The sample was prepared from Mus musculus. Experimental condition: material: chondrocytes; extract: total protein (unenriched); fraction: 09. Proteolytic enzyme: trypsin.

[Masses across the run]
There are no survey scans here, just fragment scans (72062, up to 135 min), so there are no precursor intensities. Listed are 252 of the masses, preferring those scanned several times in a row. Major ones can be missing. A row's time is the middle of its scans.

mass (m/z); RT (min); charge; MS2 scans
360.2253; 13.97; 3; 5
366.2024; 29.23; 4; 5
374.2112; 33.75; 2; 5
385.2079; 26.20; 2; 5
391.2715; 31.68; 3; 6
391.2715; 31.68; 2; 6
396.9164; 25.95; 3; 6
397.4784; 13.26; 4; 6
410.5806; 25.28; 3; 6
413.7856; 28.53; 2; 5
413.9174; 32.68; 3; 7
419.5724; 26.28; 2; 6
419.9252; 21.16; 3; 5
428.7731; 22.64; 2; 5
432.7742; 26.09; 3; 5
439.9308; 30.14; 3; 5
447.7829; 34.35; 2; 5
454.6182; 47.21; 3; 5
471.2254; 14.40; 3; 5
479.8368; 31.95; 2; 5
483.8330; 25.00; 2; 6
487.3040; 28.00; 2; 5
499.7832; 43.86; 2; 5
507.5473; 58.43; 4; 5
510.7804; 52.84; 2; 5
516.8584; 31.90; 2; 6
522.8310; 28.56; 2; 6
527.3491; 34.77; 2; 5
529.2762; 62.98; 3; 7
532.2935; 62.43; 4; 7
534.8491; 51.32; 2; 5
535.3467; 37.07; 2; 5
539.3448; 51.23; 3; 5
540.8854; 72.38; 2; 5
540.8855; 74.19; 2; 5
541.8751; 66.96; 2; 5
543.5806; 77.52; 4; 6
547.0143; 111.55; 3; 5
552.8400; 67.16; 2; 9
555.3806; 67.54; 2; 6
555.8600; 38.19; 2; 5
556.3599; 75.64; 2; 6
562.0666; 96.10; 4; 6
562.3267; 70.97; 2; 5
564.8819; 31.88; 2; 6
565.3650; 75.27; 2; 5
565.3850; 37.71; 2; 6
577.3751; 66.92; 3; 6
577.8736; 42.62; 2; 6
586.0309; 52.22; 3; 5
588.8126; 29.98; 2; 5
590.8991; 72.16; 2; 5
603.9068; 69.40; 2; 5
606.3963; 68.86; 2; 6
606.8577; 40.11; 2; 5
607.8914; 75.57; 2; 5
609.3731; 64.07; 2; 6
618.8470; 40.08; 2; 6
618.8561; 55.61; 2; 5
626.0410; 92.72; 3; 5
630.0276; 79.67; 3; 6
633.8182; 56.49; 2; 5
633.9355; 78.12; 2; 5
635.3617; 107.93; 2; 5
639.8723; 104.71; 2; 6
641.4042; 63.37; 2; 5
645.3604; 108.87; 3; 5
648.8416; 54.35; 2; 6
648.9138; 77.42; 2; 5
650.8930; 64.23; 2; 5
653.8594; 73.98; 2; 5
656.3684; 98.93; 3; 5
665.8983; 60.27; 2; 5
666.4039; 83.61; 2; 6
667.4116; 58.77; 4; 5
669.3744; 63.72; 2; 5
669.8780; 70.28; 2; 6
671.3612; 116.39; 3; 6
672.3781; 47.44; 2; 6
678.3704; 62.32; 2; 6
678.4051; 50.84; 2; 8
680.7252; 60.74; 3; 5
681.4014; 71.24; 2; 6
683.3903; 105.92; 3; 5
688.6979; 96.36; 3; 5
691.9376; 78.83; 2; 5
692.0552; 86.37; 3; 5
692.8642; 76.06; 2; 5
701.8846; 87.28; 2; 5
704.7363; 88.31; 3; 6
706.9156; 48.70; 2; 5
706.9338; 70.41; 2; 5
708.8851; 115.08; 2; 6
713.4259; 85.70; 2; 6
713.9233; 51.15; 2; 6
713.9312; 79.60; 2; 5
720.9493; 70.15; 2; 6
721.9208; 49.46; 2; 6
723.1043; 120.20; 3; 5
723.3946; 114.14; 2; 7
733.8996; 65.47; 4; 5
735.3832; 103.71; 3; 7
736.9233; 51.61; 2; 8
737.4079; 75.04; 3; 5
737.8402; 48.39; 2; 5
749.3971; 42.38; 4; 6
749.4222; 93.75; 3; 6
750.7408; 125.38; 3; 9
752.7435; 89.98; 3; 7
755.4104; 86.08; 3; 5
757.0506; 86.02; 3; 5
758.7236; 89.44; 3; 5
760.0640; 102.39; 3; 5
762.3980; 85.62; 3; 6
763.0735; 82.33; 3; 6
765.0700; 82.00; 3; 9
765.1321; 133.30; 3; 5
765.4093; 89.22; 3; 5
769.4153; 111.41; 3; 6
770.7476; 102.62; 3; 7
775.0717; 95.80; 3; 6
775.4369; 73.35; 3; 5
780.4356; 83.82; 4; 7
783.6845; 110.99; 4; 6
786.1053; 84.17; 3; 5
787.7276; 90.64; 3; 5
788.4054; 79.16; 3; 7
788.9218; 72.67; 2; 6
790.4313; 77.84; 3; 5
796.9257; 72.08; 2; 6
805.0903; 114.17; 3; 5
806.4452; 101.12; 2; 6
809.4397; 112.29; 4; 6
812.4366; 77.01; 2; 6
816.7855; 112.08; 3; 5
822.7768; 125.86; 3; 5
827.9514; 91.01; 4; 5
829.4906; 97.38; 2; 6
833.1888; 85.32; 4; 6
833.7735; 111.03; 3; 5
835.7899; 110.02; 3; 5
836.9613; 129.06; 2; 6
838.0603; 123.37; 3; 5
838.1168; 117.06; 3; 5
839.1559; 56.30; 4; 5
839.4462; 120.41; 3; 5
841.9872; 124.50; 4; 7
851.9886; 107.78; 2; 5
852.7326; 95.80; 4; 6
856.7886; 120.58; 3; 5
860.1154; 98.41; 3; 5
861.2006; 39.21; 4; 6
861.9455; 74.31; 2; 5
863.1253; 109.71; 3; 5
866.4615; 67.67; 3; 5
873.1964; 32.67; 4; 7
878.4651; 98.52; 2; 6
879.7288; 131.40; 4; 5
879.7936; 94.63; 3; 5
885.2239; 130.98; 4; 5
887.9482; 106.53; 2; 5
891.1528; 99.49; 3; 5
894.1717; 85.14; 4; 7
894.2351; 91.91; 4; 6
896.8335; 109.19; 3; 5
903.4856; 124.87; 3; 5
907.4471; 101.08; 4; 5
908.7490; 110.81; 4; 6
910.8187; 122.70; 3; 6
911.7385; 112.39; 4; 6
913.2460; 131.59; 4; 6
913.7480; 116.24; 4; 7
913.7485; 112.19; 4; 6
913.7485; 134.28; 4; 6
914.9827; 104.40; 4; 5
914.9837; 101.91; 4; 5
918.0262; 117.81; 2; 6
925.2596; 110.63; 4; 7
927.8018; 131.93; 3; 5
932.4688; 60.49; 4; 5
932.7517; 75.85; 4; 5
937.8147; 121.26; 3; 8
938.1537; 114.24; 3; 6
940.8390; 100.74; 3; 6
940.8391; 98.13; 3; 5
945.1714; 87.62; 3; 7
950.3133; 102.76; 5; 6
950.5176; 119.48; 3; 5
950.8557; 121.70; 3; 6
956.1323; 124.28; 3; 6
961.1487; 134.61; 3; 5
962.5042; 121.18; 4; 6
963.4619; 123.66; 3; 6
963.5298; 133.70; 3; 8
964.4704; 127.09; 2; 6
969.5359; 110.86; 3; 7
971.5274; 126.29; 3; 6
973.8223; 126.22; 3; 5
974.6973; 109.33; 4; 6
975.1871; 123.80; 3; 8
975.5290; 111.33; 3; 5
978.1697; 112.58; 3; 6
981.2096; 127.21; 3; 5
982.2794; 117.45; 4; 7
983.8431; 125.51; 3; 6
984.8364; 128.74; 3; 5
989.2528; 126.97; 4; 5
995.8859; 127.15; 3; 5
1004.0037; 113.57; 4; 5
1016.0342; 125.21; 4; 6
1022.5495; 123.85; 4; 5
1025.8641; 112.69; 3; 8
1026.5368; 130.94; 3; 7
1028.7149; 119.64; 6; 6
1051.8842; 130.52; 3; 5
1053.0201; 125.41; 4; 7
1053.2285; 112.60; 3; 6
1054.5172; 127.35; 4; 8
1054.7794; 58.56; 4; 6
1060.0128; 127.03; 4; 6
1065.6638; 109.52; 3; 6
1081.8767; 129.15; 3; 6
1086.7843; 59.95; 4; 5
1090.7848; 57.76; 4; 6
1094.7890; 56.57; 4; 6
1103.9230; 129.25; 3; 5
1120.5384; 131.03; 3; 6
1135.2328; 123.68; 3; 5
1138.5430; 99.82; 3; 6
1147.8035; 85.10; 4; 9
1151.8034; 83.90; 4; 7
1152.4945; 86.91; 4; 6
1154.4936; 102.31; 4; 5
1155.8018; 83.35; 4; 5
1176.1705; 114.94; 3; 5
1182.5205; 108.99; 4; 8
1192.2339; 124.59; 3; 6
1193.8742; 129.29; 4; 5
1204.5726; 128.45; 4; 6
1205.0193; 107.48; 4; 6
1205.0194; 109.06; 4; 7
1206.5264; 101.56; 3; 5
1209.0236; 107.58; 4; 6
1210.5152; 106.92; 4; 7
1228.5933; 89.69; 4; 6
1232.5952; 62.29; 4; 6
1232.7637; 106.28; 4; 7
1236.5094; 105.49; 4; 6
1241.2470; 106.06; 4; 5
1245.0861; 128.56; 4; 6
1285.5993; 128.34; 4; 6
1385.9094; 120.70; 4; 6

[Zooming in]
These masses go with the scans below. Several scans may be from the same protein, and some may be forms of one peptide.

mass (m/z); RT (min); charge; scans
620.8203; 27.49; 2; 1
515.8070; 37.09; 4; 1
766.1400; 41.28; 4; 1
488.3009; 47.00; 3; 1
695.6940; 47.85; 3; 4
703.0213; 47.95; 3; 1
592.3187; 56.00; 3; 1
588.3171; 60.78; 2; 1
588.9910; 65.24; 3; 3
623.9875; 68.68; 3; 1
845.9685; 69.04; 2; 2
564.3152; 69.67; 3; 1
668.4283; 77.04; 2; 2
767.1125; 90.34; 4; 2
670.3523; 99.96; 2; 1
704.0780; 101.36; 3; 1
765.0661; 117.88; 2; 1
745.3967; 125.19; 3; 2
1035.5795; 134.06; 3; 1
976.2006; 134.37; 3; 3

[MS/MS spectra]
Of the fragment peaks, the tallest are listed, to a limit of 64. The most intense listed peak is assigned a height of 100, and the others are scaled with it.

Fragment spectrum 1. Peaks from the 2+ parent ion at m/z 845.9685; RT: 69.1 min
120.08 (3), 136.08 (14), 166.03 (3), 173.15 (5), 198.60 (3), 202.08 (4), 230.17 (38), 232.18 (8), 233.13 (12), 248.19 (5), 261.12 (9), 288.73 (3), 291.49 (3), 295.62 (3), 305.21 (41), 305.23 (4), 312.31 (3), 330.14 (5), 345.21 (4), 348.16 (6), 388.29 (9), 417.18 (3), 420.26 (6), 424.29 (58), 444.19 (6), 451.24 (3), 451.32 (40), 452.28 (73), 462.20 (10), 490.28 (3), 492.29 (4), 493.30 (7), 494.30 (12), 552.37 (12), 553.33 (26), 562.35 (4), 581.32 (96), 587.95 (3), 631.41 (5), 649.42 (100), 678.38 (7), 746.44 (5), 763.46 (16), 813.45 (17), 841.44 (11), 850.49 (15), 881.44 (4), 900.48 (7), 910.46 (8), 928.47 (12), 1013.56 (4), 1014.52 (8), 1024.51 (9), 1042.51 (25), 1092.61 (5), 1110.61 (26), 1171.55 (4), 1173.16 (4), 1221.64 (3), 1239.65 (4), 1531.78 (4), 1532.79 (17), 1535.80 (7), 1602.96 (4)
Putative IDs:
1. [TMTpro]-FEPYSNPTK[TMTpro]	99%
Protein: Heterogeneous nuclear ribonucleoprotein M (Hnrnpm, Q9D0E1)
What each peak is: 451.32 y1 +K[TMTpro], 552.37 y2 +T, 649.42 y3 +P, 763.46 y4 +N, 850.49 y5 +S, 1013.56 y6 +Y, 1110.61 y7 +P, 1239.65 y8 +E, 452.28 b1 +[TMTpro]-F, 581.32 b2 +E, 678.38 b3 +P, 841.44 b4 +Y, 928.47 b5 +S, 1042.51 b6 +N, 631.41 y3-H2O, 746.44 y4-NH3, 1092.61 y7-H2O, 1221.64 y8-H2O, 910.46 b5-H2O, 1024.51 b6-H2O, 424.29 a1, 553.33 a2, 813.45 a4, 900.48 a5, 1014.52 a6, 202.08 int SN, 233.13 int PY-CO, 261.12 int PY, 330.14 int PYS-H2O, 348.16 int PYS, 462.20 int PYSN, 120.08 imm F, 136.08 imm Y, 305.21 whole tag

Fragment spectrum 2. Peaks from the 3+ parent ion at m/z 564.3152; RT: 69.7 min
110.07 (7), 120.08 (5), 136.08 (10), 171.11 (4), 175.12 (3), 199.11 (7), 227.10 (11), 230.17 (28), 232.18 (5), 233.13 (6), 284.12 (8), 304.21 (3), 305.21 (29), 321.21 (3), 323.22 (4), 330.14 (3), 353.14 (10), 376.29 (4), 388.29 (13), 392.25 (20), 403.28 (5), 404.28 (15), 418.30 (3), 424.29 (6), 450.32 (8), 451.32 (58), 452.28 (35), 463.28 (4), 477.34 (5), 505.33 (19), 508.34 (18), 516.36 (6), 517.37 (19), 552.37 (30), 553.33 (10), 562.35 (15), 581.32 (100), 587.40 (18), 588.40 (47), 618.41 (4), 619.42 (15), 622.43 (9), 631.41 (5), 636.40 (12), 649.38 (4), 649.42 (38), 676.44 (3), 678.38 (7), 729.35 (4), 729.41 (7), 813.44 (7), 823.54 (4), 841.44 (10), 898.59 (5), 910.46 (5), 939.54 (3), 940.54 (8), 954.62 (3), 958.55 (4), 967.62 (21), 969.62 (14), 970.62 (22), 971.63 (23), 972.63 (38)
The same neutral mass as scan 1, in a different charge state. The peaks in common include scan 1's b1, b2, b3, b4, y1, y2 and y3.
Putative IDs:
1. [TMTpro]-FEPYSNPTK[TMTpro]	99%
Protein: Heterogeneous nuclear ribonucleoprotein M (Hnrnpm, Q9D0E1)
What each peak is: 451.32 y1 +K[TMTpro], 552.37 y2 +T, 649.42 y3 +P, 452.28 b1 +[TMTpro]-F, 581.32 b2 +E, 678.38 b3 +P, 841.44 b4 +Y, 631.41 y3-H2O, 910.46 b5-H2O, 424.29 a1, 553.33 a2, 813.44 a4, 120.08 imm F, 136.08 imm Y, 305.21 whole tag

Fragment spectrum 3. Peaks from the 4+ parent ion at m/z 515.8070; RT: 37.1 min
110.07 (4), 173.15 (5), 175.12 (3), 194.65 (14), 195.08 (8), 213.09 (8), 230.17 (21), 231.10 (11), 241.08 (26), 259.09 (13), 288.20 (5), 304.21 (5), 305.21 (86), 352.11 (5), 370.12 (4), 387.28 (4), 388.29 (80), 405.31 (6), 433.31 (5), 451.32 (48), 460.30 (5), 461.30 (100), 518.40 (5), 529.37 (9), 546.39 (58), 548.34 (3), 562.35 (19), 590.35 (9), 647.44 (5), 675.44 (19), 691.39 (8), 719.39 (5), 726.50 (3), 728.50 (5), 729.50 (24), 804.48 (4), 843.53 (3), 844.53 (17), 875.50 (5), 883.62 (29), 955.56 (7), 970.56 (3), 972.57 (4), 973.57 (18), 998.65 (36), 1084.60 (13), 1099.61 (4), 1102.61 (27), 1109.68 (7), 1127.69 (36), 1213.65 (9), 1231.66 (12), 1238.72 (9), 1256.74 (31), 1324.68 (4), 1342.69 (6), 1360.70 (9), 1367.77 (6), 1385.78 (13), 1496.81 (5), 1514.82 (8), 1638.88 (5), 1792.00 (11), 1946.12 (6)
Putative IDs:
1. LK[TMTpro]EEEEDK[TMTpro]K[TMTpro]	99%
Protein: Calreticulin (Calr, P14211)
What each peak is: 451.32 y1 +K[TMTpro], 883.62 y2 +K[TMTpro], 998.65 y3 +D, 1127.69 y4 +E, 1256.74 y5 +E, 1385.78 y6 +E, 1514.82 y7 +E, 546.39 b2 +LK[TMTpro], 675.44 b3 +E, 804.48 b4 +E, 433.31 y1-H2O, 1109.68 y4-H2O, 1238.72 y5-H2O, 1367.77 y6-H2O, 1496.81 y7-H2O, 529.37 b2-NH3, 518.40 a2, 647.44 a3, 691.39 int K[TMTpro]EE, 305.21 whole tag

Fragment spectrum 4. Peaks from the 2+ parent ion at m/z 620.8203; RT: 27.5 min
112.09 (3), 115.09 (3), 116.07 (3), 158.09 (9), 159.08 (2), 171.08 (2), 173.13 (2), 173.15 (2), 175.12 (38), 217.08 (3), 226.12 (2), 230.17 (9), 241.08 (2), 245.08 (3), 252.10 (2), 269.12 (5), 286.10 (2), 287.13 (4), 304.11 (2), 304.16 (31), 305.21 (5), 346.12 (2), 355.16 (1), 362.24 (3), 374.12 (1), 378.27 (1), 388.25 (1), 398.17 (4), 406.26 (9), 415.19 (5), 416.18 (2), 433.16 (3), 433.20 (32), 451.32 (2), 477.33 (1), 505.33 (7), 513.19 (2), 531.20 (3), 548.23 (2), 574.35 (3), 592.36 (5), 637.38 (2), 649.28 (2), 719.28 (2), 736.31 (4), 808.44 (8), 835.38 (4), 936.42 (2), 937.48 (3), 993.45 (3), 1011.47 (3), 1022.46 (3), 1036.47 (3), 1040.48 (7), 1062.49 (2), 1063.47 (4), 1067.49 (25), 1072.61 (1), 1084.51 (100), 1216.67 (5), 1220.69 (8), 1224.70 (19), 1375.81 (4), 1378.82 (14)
Putative IDs:
1. [TMTpro]-TVSTDEER	99%
Protein: Telomere-associated protein RIF1 (Rif1, Q6PR54)
What each peak is: 175.12 y1 +R, 304.16 y2 +E, 433.20 y3 +E, 548.23 y4 +D, 649.28 y5 +T, 736.31 y6 +S, 835.38 y7 +V, 406.26 b1 +[TMTpro]-T, 505.33 b2 +V, 592.36 b3 +S, 808.44 b5 +TD, 937.48 b6 +E, 158.09 y1-NH3, 287.13 y2-NH3, 415.19 y3-H2O, 416.18 y3-NH3, 531.20 y4-NH3, 719.28 y6-NH3, 574.35 b3-H2O, 378.27 a1, 477.33 a2, 286.10 int STD-H2O, 304.11 int STD, 346.12 int TDE, 374.12 int DEE, 433.16 int STDE, 112.09 imm R-NH3, 305.21 whole tag

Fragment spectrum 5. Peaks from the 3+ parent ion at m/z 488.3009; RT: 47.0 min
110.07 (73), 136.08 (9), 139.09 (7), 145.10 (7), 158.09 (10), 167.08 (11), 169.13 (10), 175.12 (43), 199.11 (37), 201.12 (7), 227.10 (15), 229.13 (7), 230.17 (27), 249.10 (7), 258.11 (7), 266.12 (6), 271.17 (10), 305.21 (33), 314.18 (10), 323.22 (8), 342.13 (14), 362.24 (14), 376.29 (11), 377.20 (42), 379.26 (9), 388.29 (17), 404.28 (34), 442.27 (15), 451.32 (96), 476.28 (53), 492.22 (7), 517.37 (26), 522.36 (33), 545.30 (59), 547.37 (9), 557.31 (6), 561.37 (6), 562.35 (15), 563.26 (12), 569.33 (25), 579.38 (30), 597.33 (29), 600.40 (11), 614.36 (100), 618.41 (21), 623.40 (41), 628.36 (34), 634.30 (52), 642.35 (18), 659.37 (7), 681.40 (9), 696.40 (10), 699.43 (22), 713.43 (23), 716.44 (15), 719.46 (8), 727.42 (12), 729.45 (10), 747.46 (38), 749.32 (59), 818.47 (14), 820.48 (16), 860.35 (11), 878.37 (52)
Putative IDs:
1. [TMTpro]-VLTEHQK[TMTpro]	99%
Protein: Telomere-associated protein RIF1 (Rif1, Q6PR54)
What each peak is: 451.32 y1 +K[TMTpro], 579.38 y2 +Q, 716.44 y3 +H, 404.28 b1 +[TMTpro]-V, 517.37 b2 +L, 618.41 b3 +T, 747.46 b4 +E, 561.37 y2-H2O, 562.35 y2-NH3, 600.40 b3-H2O, 729.45 b4-H2O, 376.29 a1, 719.46 a4, 110.07 imm H, 305.21 whole tag

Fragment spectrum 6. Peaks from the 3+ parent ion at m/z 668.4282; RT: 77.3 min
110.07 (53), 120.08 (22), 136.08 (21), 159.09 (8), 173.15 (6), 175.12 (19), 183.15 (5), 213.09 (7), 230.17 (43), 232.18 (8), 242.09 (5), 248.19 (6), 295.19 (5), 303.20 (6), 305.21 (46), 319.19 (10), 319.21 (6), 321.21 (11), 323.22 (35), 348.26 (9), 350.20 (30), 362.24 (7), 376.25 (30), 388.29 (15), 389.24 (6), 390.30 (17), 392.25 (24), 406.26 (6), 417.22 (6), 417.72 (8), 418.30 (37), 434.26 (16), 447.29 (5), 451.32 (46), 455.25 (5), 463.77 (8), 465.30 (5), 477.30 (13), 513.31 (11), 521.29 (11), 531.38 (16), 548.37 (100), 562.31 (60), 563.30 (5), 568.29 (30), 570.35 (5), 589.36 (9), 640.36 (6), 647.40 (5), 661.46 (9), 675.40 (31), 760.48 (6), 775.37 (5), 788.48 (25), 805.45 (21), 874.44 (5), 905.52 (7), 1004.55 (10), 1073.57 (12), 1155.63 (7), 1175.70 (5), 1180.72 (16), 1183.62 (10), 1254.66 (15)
Putative IDs: none found

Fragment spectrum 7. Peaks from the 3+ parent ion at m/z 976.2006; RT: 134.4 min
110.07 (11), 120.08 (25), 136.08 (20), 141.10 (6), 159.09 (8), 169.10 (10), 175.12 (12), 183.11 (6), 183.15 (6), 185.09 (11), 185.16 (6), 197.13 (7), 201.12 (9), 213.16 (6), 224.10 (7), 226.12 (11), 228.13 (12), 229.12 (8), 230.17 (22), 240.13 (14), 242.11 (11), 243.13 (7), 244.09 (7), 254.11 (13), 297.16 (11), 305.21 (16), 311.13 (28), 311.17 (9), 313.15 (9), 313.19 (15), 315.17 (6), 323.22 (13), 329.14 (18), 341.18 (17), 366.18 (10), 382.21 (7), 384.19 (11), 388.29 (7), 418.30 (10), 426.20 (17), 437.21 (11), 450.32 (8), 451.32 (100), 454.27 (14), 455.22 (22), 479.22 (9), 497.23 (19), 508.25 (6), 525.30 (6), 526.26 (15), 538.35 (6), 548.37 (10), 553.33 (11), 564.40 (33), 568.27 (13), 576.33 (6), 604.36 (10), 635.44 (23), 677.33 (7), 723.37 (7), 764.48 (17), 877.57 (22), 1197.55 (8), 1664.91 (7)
Putative IDs:
1. [Acetyl]-AASGPAAAAPSGVLVTC[Carbamidomethyl]GLEQVLEALK[TMTpro]	90%
Protein: Transport and Golgi organization protein 6 homolog (Tango6, Q8C3S2)
What each peak is: 451.32 y1 +K[TMTpro], 564.40 y2 +L, 635.44 y3 +A, 764.48 y4 +E, 877.57 y5 +L, 1664.91 y12, 185.09 b2 +[Acetyl]-AA, 329.14 b4 +SG, 426.20 b5 +P, 497.23 b6 +A, 568.27 b7 +A, 254.11 b3-H2O, 311.13 b4-H2O, 479.22 b6-H2O, 224.10 int SGP-H2O, 226.12 int GPA, 240.13 int PAA, 242.11 int SGP, 297.16 int GPAA, 311.17 int PAAA, 313.15 int ASGP, 341.18 int PSGV, 382.21 int PAAAA, 454.27 int PSGVL, 553.33 int PSGVLV, 305.21 whole tag

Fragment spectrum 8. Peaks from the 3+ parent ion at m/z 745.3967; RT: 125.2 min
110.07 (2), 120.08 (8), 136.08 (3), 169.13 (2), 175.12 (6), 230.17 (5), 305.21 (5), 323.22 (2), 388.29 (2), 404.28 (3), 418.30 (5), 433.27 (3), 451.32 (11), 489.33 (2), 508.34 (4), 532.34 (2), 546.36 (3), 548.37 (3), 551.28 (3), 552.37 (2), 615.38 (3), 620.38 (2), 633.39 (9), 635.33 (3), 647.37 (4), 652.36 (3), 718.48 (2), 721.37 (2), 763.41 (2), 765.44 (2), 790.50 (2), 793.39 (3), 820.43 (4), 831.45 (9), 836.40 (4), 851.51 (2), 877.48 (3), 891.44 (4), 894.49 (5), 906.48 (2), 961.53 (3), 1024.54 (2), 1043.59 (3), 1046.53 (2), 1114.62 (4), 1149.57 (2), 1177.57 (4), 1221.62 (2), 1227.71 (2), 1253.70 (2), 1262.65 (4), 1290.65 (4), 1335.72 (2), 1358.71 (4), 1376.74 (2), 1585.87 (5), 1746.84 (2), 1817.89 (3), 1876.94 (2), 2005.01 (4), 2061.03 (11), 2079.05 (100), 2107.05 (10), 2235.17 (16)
Putative IDs:
1. [TMTpro]-QLSENGELDISDVGK[TMTpro], carrying a sodium ion in place of a proton (+21.982 Da) at an undetermined site	90%
Protein: Telomere-associated protein RIF1 (Rif1, Q6PR54)
What each peak is: 451.32 y1 +K[TMTpro], 508.34 y2 +G, 831.45 y5 +SD[Cation:Na]V, 1358.71 y10, 433.27 b1 +[TMTpro]-Q, 546.36 b2 +L, 633.39 b3 +S, 1290.65 b9, 836.40 y13-NH3^2, 615.38 b3-H2O, 1262.65 a9, 305.21 whole tag

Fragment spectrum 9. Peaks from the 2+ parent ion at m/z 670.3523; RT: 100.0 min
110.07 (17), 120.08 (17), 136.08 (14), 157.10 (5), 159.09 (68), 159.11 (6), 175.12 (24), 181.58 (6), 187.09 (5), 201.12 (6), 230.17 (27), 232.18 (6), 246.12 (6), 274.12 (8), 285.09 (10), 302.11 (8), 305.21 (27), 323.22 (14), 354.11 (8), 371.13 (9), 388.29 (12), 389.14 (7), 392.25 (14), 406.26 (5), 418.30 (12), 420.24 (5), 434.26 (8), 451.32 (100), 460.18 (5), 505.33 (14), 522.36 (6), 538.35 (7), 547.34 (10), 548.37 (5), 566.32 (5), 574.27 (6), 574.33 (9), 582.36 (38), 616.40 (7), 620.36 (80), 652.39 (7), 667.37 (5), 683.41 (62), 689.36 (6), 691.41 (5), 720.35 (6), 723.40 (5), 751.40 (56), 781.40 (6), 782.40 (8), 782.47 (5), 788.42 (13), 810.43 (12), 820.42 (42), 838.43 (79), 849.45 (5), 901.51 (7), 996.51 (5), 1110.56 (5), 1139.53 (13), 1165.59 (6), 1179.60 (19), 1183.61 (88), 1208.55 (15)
Putative IDs: not identified
A peptide near this m/z would explain some peaks: [TMTpro]-GFGTDEQAIVDVVSNR (3+), giving 175.12 y1, 566.32 b3, 574.33 y5, 667.37 b4, 689.36 y6, 782.40 b5, 788.42 y7, 901.51 y8

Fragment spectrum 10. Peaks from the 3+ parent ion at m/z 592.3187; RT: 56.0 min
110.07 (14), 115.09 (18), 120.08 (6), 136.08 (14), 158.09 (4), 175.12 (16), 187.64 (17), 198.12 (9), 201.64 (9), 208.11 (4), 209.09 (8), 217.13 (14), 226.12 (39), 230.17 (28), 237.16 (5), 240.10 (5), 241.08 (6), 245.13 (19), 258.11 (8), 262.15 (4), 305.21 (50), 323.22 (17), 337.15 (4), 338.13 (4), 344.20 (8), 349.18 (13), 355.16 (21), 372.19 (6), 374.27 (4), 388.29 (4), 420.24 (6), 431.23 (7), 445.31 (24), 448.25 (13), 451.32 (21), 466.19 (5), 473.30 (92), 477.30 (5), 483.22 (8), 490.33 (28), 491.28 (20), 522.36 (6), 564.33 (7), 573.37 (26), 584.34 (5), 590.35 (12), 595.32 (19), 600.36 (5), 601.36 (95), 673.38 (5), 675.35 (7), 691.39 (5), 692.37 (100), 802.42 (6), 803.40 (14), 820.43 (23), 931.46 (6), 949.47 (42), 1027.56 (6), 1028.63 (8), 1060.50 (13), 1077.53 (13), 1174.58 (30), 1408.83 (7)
Putative IDs:
1. [TMTpro]-PAQPQEQPFVSSR	99%
Protein: Protein transport protein Sec23B (Sec23b, Q9D662)
What each peak is: 175.12 y1 +R, 262.15 y2 +S, 349.18 y3 +S, 448.25 y4 +V, 595.32 y5 +F, 692.37 y6 +P, 820.43 y7 +Q, 949.47 y8 +E, 1077.53 y9 +Q, 1174.58 y10 +P, 473.30 b2 +[TMTpro]-PA, 601.36 b3 +Q, 158.09 y1-NH3, 431.23 y4-NH3, 675.35 y6-NH3, 802.42 y7-H2O, 803.40 y7-NH3, 931.46 y8-H2O, 1060.50 y9-NH3, 584.34 b3-NH3, 374.27 a1, 445.31 a2, 573.37 a3, 198.12 int QP-CO, 217.13 int PF-CO, 226.12 int QP, 240.10 int QE-H2O, 245.13 int PF, 258.11 int QE, 337.15 int PQE-H2O, 344.20 int PFV, 355.16 int PQE, 483.22 int QPQE, 120.08 imm F, 305.21 whole tag

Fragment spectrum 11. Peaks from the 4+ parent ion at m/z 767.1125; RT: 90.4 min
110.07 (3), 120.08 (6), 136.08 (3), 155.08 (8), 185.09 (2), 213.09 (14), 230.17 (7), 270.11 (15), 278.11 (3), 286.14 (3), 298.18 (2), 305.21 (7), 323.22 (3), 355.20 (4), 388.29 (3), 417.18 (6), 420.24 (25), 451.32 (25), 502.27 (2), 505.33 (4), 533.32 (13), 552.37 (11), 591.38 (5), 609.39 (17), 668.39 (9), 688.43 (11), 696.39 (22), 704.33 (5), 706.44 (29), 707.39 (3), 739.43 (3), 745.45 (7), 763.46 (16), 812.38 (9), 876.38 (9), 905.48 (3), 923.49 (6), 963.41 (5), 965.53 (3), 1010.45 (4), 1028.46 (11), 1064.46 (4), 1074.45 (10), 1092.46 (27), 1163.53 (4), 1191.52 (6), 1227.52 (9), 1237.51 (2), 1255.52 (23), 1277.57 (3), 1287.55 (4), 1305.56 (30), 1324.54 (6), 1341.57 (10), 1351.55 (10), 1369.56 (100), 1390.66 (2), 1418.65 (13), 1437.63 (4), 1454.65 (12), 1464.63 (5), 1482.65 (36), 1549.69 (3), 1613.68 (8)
Putative IDs:
1. [TMTpro]-DM[Oxidation]HGDSEYNIMFGPDIC[Carbamidomethyl]GPGTK[TMTpro]	99%
Protein: Calreticulin (Calr, P14211)
What each peak is: 451.32 y1 +K[TMTpro], 552.37 y2 +T, 609.39 y3 +G, 706.44 y4 +P, 763.46 y5 +G, 923.49 y6 +C[Carbamidomethyl], 420.24 b1 +[TMTpro]-D, 704.33 b3 +M[Oxidation]H, 876.38 b5 +GD, 963.41 b6 +S, 1092.46 b7 +E, 1255.52 b8 +Y, 1369.56 b9 +N, 1482.65 b10 +I, 1613.68 b11 +M, 591.38 y3-H2O, 688.43 y4-H2O, 745.45 y5-H2O, 905.48 y6-H2O, 812.38 b5-CH4SO, 1028.46 b7-CH4SO, 1074.45 b7-H2O, 1191.52 b8-CH4SO, 1237.51 b8-H2O, 1305.56 b9-CH4SO, 1351.55 b9-H2O, 1418.65 b10-CH4SO, 1464.63 b10-H2O, 1549.69 b11-CH4SO, 1064.46 a7, 1227.52 a8, 1341.57 a9, 1454.65 a10, 155.08 int GP, 185.09 int PD-CO, 213.09 int PD, 270.11 int GPD, 278.11 int YN, 417.18 int FGPD, 110.07 imm H, 120.08 imm F, 136.08 imm Y, 305.21 whole tag

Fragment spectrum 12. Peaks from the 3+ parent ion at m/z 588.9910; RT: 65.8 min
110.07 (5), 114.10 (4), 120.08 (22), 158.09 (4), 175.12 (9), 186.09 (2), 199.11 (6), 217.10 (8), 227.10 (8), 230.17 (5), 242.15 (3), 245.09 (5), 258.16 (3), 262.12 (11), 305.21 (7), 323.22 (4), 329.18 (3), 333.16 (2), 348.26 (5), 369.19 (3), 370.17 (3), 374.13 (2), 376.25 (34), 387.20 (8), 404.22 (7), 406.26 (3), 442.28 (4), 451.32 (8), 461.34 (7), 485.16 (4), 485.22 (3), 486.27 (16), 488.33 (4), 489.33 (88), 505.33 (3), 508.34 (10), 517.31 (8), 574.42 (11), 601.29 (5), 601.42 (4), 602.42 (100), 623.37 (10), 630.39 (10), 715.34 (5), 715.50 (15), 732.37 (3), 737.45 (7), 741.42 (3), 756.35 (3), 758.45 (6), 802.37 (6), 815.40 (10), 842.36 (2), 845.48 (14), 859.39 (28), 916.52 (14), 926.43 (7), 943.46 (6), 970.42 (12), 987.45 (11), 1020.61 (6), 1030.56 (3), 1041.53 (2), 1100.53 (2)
Putative IDs: unknown

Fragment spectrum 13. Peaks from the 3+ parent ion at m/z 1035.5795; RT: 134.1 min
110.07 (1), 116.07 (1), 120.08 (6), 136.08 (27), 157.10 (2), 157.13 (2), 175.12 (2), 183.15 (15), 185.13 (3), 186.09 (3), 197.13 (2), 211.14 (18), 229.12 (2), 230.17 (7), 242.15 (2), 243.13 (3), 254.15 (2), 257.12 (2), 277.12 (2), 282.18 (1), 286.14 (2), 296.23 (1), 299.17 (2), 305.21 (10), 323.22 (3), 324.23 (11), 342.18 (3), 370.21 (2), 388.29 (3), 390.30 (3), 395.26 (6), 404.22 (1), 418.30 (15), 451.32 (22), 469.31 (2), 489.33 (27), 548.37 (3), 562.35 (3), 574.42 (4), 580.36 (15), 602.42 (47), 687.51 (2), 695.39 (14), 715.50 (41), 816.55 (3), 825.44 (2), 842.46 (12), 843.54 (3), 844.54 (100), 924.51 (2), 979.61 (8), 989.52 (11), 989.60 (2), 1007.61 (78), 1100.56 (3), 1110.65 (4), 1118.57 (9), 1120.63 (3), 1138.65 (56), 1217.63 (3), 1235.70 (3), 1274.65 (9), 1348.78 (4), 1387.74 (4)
Putative IDs:
1. [TMTpro]-LAIIEYMPLLAGQLGVEFFDEK[TMTpro]	99%
Protein: Serine/threonine-protein phosphatase 2A 65 kDa regulatory subunit A alpha isoform (Ppp2r1a, Q76MZ3) (or a close relative)
What each peak is: 451.32 y1 +K[TMTpro], 580.36 y2 +E, 695.39 y3 +D, 842.46 y4 +F, 989.52 y5 +F, 1118.57 y6 +E, 1217.63 y7 +V, 1274.65 y8 +G, 1387.74 y9 +L, 418.30 b1 +[TMTpro]-L, 489.33 b2 +A, 602.42 b3 +I, 715.50 b4 +I, 844.54 b5 +E, 1007.61 b6 +Y, 1138.65 b7 +M, 1235.70 b8 +P, 1348.78 b9 +L, 562.35 y2-H2O, 1100.56 y6-H2O, 989.60 b6-H2O, 1120.63 b7-H2O, 390.30 a1, 574.42 a3, 687.51 a4, 816.55 a5, 979.61 a6, 1110.65 a7, 157.10 int GV, 157.13 int AI-CO, 183.15 int PL-CO, 185.13 int AI, 186.09 int GQ, 211.14 int PL, 229.12 int VE, 242.15 int QL, 243.13 int IE, 257.12 int AGQ, 277.12 int EF, 286.14 int GVE, 299.17 int GQL, 324.23 int PLL, 342.18 int MPL, 370.21 int LAGQ, 395.26 int PLLA, 120.08 imm F, 136.08 imm Y, 305.21 whole tag

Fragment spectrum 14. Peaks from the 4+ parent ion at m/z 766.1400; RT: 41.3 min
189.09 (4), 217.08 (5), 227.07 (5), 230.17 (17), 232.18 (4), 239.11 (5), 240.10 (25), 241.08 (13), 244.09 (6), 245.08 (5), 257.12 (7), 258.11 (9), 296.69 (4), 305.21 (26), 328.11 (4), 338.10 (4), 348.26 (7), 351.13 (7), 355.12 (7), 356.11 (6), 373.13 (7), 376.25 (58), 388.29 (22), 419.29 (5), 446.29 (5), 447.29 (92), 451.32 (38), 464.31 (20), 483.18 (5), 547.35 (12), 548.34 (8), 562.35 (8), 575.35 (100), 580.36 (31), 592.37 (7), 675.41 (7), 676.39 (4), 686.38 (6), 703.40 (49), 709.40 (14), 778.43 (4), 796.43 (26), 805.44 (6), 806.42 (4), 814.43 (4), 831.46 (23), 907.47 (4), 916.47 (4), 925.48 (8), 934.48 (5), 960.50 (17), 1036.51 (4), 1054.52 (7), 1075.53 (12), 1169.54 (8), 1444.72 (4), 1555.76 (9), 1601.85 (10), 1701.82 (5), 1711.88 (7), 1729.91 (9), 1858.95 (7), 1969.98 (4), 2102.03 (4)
Putative IDs:
1. [TMTpro]-AAQQQEDQEQK[TMTpro]DEESEEK[TMTpro]	99%
Protein: Immunoglobulin-binding protein 1 (Igbp1, Q61249)
What each peak is: 451.32 y1 +K[TMTpro], 580.36 y2 +E, 709.40 y3 +E, 796.43 y4 +S, 925.48 y5 +E, 1054.52 y6 +E, 1169.54 y7 +D, 1601.85 y8 +K[TMTpro], 1729.91 y9 +Q, 1858.95 y10 +E, 2102.03 y12 +DQ, 376.25 b1 +[TMTpro]-A, 447.29 b2 +A, 575.35 b3 +Q, 703.40 b4 +Q, 831.46 b5 +Q, 960.50 b6 +E, 1075.53 b7 +D, 562.35 y2-H2O, 778.43 y4-H2O, 907.47 y5-H2O, 1036.51 y6-H2O, 1711.88 y9-H2O, 1969.98 y11-NH3, 686.38 b4-NH3, 814.43 b5-NH3, 348.26 a1, 419.29 a2, 547.35 a3, 675.41 a4, 189.09 int ES-CO, 217.08 int ES, 227.07 int ED-H2O, 240.10 int QE-H2O, 244.09 int DQ, 245.08 int ED, 257.12 int QQ, 258.11 int QE, 355.12 int QED-H2O, 373.13 int QED, 548.34 int K[TMTpro]D, 676.39 int QK[TMTpro]D, 805.44 int EQK[TMTpro]D, 806.42 int K[TMTpro]DEE, 305.21 whole tag

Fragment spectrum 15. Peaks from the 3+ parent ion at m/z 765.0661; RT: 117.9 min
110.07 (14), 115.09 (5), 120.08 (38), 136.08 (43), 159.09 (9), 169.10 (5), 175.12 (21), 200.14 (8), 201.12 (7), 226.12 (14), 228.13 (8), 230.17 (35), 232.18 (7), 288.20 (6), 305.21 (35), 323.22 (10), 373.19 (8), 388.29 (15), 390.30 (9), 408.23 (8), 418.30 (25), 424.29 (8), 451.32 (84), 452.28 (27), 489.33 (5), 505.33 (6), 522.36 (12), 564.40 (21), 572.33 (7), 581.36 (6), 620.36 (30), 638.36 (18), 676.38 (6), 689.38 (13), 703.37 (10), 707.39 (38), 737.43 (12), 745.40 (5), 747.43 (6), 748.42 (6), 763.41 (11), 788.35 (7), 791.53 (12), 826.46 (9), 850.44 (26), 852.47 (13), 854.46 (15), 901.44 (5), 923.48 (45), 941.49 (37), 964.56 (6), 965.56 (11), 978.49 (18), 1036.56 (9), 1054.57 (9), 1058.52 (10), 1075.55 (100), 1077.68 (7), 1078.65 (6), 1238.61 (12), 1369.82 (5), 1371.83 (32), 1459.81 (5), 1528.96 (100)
Putative IDs:
1. [TMTpro]-LSDSFSLYPQFMFHLR selected as M+1	99%
Protein: Protein transport protein Sec23B (Sec23b, Q9D662)
What each peak is: 175.12 y1 +R, 288.20 y2 +L, 572.33 y4 +FH, 703.37 y5 +M, 850.44 y6 +F, 978.49 y7 +Q, 1075.55 y8 +P, 1238.61 y9 +Y, 418.30 b1 +[TMTpro]-L, 505.33 b2 +S, 620.36 b3 +D, 707.39 b4 +S, 854.46 b5 +F, 941.49 b6 +S, 1054.57 b7 +L, 408.23 y3-NH3, 1058.52 y8-NH3, 689.38 b4-H2O, 923.48 b6-H2O, 1036.56 b7-H2O, 390.30 a1, 826.46 a5, 201.12 int SL, 226.12 int PQ, 373.19 int PQF, 788.35 int PQFMFH, 110.07 imm H, 120.08 imm F, 136.08 imm Y, 305.21 whole tag

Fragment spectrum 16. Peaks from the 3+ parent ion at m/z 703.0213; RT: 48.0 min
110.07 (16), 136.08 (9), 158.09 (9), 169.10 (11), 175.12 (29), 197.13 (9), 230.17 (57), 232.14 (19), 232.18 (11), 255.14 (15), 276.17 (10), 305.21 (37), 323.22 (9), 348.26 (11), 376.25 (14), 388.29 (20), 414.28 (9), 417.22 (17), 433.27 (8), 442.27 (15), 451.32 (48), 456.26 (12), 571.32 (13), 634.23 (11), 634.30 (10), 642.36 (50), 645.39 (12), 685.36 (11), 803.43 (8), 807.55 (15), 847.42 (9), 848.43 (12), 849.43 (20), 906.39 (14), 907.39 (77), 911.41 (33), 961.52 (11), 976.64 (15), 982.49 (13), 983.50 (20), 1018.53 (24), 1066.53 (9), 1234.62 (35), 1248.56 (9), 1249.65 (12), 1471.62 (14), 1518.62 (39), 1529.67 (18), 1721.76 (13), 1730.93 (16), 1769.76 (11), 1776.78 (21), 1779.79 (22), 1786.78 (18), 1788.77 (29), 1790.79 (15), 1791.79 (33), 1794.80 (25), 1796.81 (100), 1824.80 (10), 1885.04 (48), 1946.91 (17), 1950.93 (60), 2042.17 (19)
Putative IDs: none found

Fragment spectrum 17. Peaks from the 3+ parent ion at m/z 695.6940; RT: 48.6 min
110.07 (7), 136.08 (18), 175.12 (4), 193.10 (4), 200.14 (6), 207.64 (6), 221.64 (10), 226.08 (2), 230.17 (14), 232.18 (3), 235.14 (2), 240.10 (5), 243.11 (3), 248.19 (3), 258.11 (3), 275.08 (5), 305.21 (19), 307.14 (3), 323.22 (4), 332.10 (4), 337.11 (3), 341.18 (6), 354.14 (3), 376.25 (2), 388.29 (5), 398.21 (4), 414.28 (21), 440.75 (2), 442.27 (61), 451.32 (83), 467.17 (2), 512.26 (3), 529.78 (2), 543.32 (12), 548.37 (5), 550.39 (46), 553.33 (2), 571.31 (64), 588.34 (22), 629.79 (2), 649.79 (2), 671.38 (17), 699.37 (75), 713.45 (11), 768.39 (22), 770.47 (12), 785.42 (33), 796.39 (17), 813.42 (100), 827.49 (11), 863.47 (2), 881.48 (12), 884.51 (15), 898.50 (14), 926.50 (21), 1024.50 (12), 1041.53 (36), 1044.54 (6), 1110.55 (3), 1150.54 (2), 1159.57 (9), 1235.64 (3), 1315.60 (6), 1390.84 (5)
Putative IDs:
1. [TMTpro]-HEQNIDC[Carbamidomethyl]GGGYVK[TMTpro]	99%
Protein: Calreticulin (Calr, P14211)
What each peak is: 451.32 y1 +K[TMTpro], 550.39 y2 +V, 713.45 y3 +Y, 770.47 y4 +G, 827.49 y5 +G, 884.51 y6 +G, 1044.54 y7 +C[Carbamidomethyl], 1159.57 y8 +D, 442.27 b1 +[TMTpro]-H, 221.64 b1^2, 571.31 b2 +E, 699.37 b3 +Q, 813.42 b4 +N, 926.50 b5 +I, 1041.53 b6 +D, 629.79 b8^2 +C[Carbamidomethyl]G, 1315.60 b9 +G, 341.18 b3-H2O^2, 796.39 b4-NH3, 398.21 b4-H2O^2, 1024.50 b6-NH3, 512.26 b6-H2O^2, 649.79 b9-NH3^2, 414.28 a1, 543.32 a2, 671.38 a3, 785.42 a4, 898.50 a5, 240.10 int EQ-H2O, 243.11 int QN, 258.11 int EQ, 275.08 int C[Carbamidomethyl]GG, 332.10 int C[Carbamidomethyl]GGG, 110.07 imm H, 136.08 imm Y, 305.21 whole tag

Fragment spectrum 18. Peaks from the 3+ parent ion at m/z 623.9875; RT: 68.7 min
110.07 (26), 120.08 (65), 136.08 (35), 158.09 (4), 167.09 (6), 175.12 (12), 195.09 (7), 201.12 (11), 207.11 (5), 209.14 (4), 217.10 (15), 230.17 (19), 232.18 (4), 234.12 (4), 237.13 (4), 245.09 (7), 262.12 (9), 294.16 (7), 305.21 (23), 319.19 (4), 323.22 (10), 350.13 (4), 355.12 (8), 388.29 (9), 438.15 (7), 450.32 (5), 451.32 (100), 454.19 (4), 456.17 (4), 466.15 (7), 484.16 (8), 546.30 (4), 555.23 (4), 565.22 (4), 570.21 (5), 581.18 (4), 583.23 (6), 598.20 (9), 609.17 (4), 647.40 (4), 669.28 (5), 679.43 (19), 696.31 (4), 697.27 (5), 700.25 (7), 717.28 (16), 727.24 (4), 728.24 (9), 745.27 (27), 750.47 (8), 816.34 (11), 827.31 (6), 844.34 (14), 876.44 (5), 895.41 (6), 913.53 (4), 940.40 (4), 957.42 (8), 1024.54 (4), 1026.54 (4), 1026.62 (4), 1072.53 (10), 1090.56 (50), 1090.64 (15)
Putative IDs:
1. FNEC[Carbamidomethyl]GHVLYADIK[TMTpro]	99%
Protein: Heterogeneous nuclear ribonucleoprotein M (Hnrnpm, Q9D0E1)
What each peak is: 451.32 y1 +K[TMTpro], 679.43 y3 +DI, 750.47 y4 +A, 913.53 y5 +Y, 1026.62 y6 +L, 262.12 b2 +FN, 745.27 b6, 844.34 b7 +V, 957.42 b8 +L, 245.09 b2-NH3, 728.24 b6-NH3, 827.31 b7-NH3, 940.40 b8-NH3, 234.12 a2, 717.28 a6, 816.34 a7, 167.09 int GH-CO, 195.09 int GH, 209.14 int HV-CO, 237.13 int HV, 294.16 int GHV, 350.13 int YAD, 355.12 int C[Carbamidomethyl]GH, 454.19 int C[Carbamidomethyl]GHV, 484.16 int EC[Carbamidomethyl]GH, 110.07 imm H, 120.08 imm F, 136.08 imm Y, 305.21 whole tag

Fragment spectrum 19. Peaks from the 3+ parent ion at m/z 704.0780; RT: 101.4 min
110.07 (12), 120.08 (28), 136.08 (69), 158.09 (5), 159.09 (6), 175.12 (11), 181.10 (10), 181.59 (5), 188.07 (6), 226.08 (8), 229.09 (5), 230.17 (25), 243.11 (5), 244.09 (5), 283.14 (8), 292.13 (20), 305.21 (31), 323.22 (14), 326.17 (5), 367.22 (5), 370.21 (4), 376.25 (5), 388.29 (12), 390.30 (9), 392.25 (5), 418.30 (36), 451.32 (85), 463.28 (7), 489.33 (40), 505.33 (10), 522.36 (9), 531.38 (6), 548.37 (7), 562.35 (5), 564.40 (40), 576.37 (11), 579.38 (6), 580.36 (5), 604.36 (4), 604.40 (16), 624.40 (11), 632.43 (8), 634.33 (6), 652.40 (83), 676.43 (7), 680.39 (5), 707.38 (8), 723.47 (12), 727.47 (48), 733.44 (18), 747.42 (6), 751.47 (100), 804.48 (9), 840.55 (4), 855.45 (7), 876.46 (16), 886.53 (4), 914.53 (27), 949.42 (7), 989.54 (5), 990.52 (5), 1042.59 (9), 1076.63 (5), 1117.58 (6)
Putative IDs:
1. [TMTpro]-LAYVYQNNIYLK[TMTpro]	99%
Protein: Prolyl endopeptidase FAP (Fap, P97321)
What each peak is: 451.32 y1 +K[TMTpro], 564.40 y2 +L, 727.47 y3 +Y, 840.55 y4 +I, 418.30 b1 +[TMTpro]-L, 489.33 b2 +A, 652.40 b3 +Y, 751.47 b4 +V, 914.53 b5 +Y, 1042.59 b6 +Q, 390.30 a1, 624.40 a3, 723.47 a4, 886.53 a5, 229.09 int NN, 243.11 int QN, 292.13 int YQ, 136.08 imm Y, 305.21 whole tag

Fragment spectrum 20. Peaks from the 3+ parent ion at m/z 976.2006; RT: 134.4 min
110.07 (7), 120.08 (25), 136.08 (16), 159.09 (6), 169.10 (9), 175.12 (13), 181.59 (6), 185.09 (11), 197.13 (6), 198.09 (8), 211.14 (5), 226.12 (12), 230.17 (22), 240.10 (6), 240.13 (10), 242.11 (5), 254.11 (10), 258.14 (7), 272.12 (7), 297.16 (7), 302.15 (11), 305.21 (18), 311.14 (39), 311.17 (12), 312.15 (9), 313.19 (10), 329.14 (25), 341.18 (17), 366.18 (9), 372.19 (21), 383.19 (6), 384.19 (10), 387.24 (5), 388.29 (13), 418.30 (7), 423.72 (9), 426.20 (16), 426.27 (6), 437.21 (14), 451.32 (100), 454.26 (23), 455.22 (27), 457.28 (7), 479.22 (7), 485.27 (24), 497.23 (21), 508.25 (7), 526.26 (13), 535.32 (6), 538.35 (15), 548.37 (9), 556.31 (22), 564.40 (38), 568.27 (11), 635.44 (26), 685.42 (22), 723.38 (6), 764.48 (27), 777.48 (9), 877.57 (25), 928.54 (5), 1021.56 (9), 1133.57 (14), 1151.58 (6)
Same precursor as scan 7 and at about the same time. The peaks in common include scan 7's b5, b6, b7, y1, y2, y3, y4 and y5.
Putative IDs:
1. [Acetyl]-AASGPAAAAPSGVLVTC[Carbamidomethyl]GLEQVLEALK[TMTpro]	90%
Protein: Transport and Golgi organization protein 6 homolog (Tango6, Q8C3S2)
What each peak is: 451.32 y1 +K[TMTpro], 564.40 y2 +L, 635.44 y3 +A, 764.48 y4 +E, 877.57 y5 +L, 185.09 b2 +[Acetyl]-AA, 272.12 b3 +S, 329.14 b4 +G, 426.20 b5 +P, 497.23 b6 +A, 568.27 b7 +A, 254.11 b3-H2O, 311.14 b4-H2O, 479.22 b6-H2O, 226.12 int GPA, 240.13 int PAA, 242.11 int SGP, 297.16 int GPAA, 311.17 int PAAA, 341.18 int PSGV, 454.26 int PSGVL, 305.21 whole tag

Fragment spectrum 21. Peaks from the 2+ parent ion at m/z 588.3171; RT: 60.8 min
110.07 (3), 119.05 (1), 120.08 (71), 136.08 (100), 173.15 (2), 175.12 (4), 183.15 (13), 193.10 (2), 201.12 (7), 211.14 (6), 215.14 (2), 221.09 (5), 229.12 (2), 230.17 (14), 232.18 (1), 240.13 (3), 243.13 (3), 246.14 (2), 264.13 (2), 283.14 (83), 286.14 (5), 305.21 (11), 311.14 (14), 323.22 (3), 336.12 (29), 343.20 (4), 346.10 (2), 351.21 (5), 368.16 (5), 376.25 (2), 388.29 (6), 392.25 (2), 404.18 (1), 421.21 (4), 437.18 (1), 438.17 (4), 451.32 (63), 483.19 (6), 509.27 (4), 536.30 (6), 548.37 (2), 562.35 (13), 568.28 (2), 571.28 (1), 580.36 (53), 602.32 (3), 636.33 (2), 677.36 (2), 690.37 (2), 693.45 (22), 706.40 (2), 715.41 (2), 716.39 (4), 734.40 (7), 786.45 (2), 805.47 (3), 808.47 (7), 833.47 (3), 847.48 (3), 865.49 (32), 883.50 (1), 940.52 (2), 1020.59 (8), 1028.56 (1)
Putative IDs:
1. FYGDLEK[TMTpro]	99%
Protein: Calreticulin (Calr, P14211)
What each peak is: 451.32 y1 +K[TMTpro], 580.36 y2 +E, 693.45 y3 +L, 808.47 y4 +D, 865.49 y5 +G, 1028.56 y6 +Y, 311.14 b2 +FY, 368.16 b3 +G, 483.19 b4 +D, 562.35 y2-H2O, 847.48 y5-H2O, 283.14 a2, 193.10 int YG-CO, 201.12 int DL-CO, 215.14 int LE-CO, 221.09 int YG, 229.12 int DL, 243.13 int LE, 286.14 int GDL, 336.12 int YGD, 120.08 imm F, 136.08 imm Y, 305.21 whole tag

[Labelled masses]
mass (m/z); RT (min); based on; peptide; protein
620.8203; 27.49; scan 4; [TMTpro]-TVSTDEER; Rif1
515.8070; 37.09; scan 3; LK[TMTpro]EEEEDK[TMTpro]K[TMTpro]; Calr
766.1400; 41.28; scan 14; [TMTpro]-AAQQQEDQEQK[TMTpro]DEESEEK[TMTpro]; Igbp1
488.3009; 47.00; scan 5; [TMTpro]-VLTEHQK[TMTpro]; Rif1
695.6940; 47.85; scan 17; [TMTpro]-HEQNIDC[Carbamidomethyl]GGGYVK[TMTpro]; Calr
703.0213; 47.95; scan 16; not assigned; -
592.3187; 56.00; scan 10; [TMTpro]-PAQPQEQPFVSSR; Sec23b
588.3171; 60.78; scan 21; FYGDLEK[TMTpro]; Calr
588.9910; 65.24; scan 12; not assigned; -
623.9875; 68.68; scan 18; FNEC[Carbamidomethyl]GHVLYADIK[TMTpro]; Hnrnpm
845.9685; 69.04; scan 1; [TMTpro]-FEPYSNPTK[TMTpro]; Hnrnpm
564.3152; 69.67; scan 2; [TMTpro]-FEPYSNPTK[TMTpro]; Hnrnpm
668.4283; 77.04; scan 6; not assigned; -
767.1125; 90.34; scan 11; [TMTpro]-DM[Oxidation]HGDSEYNIMFGPDIC[Carbamidomethyl]GPGTK[TMTpro]; Calr
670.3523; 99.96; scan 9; not assigned; -
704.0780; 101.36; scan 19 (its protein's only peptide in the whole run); [TMTpro]-LAYVYQNNIYLK[TMTpro]; Fap (rests on one peptide)
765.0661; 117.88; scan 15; [TMTpro]-LSDSFSLYPQFMFHLR selected as M+1; Sec23b
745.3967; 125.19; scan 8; [TMTpro]-QLSENGELDISDVGK[TMTpro] + a sodium ion in place of a proton (+21.982 Da) (site open); Rif1
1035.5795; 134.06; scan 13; [TMTpro]-LAIIEYMPLLAGQLGVEFFDEK[TMTpro]; Ppp2r1a (or a close relative)
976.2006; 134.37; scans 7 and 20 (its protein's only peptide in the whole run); [Acetyl]-AASGPAAAAPSGVLVTC[Carbamidomethyl]GLEQVLEALK[TMTpro]; Tango6 (rests on one peptide)

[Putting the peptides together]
- Scans 1, 2 and 18: 2 peptides of Heterogeneous nuclear ribonucleoprotein M (Hnrnpm, Q9D0E1). These scans cover residues 60-68 and 672-684 of its 729 residues.
- Scans 3, 11, 17 and 21: 4 peptides of Calreticulin (Calr, P14211). These scans cover residues 56-62, 99-111, 121-142 and 367-375 of its 416 residues.
- Scans 4, 5 and 8: 3 peptides of Telomere-associated protein RIF1 (Rif1, Q6PR54). These scans cover residues 1060-1066, 1845-1859 and 2339-2346 of its 2419 residues.
- Scans 10 and 15: 2 peptides of Protein transport protein Sec23B (Sec23b, Q9D662). These scans cover residues 218-230 and 572-587 of its 767 residues.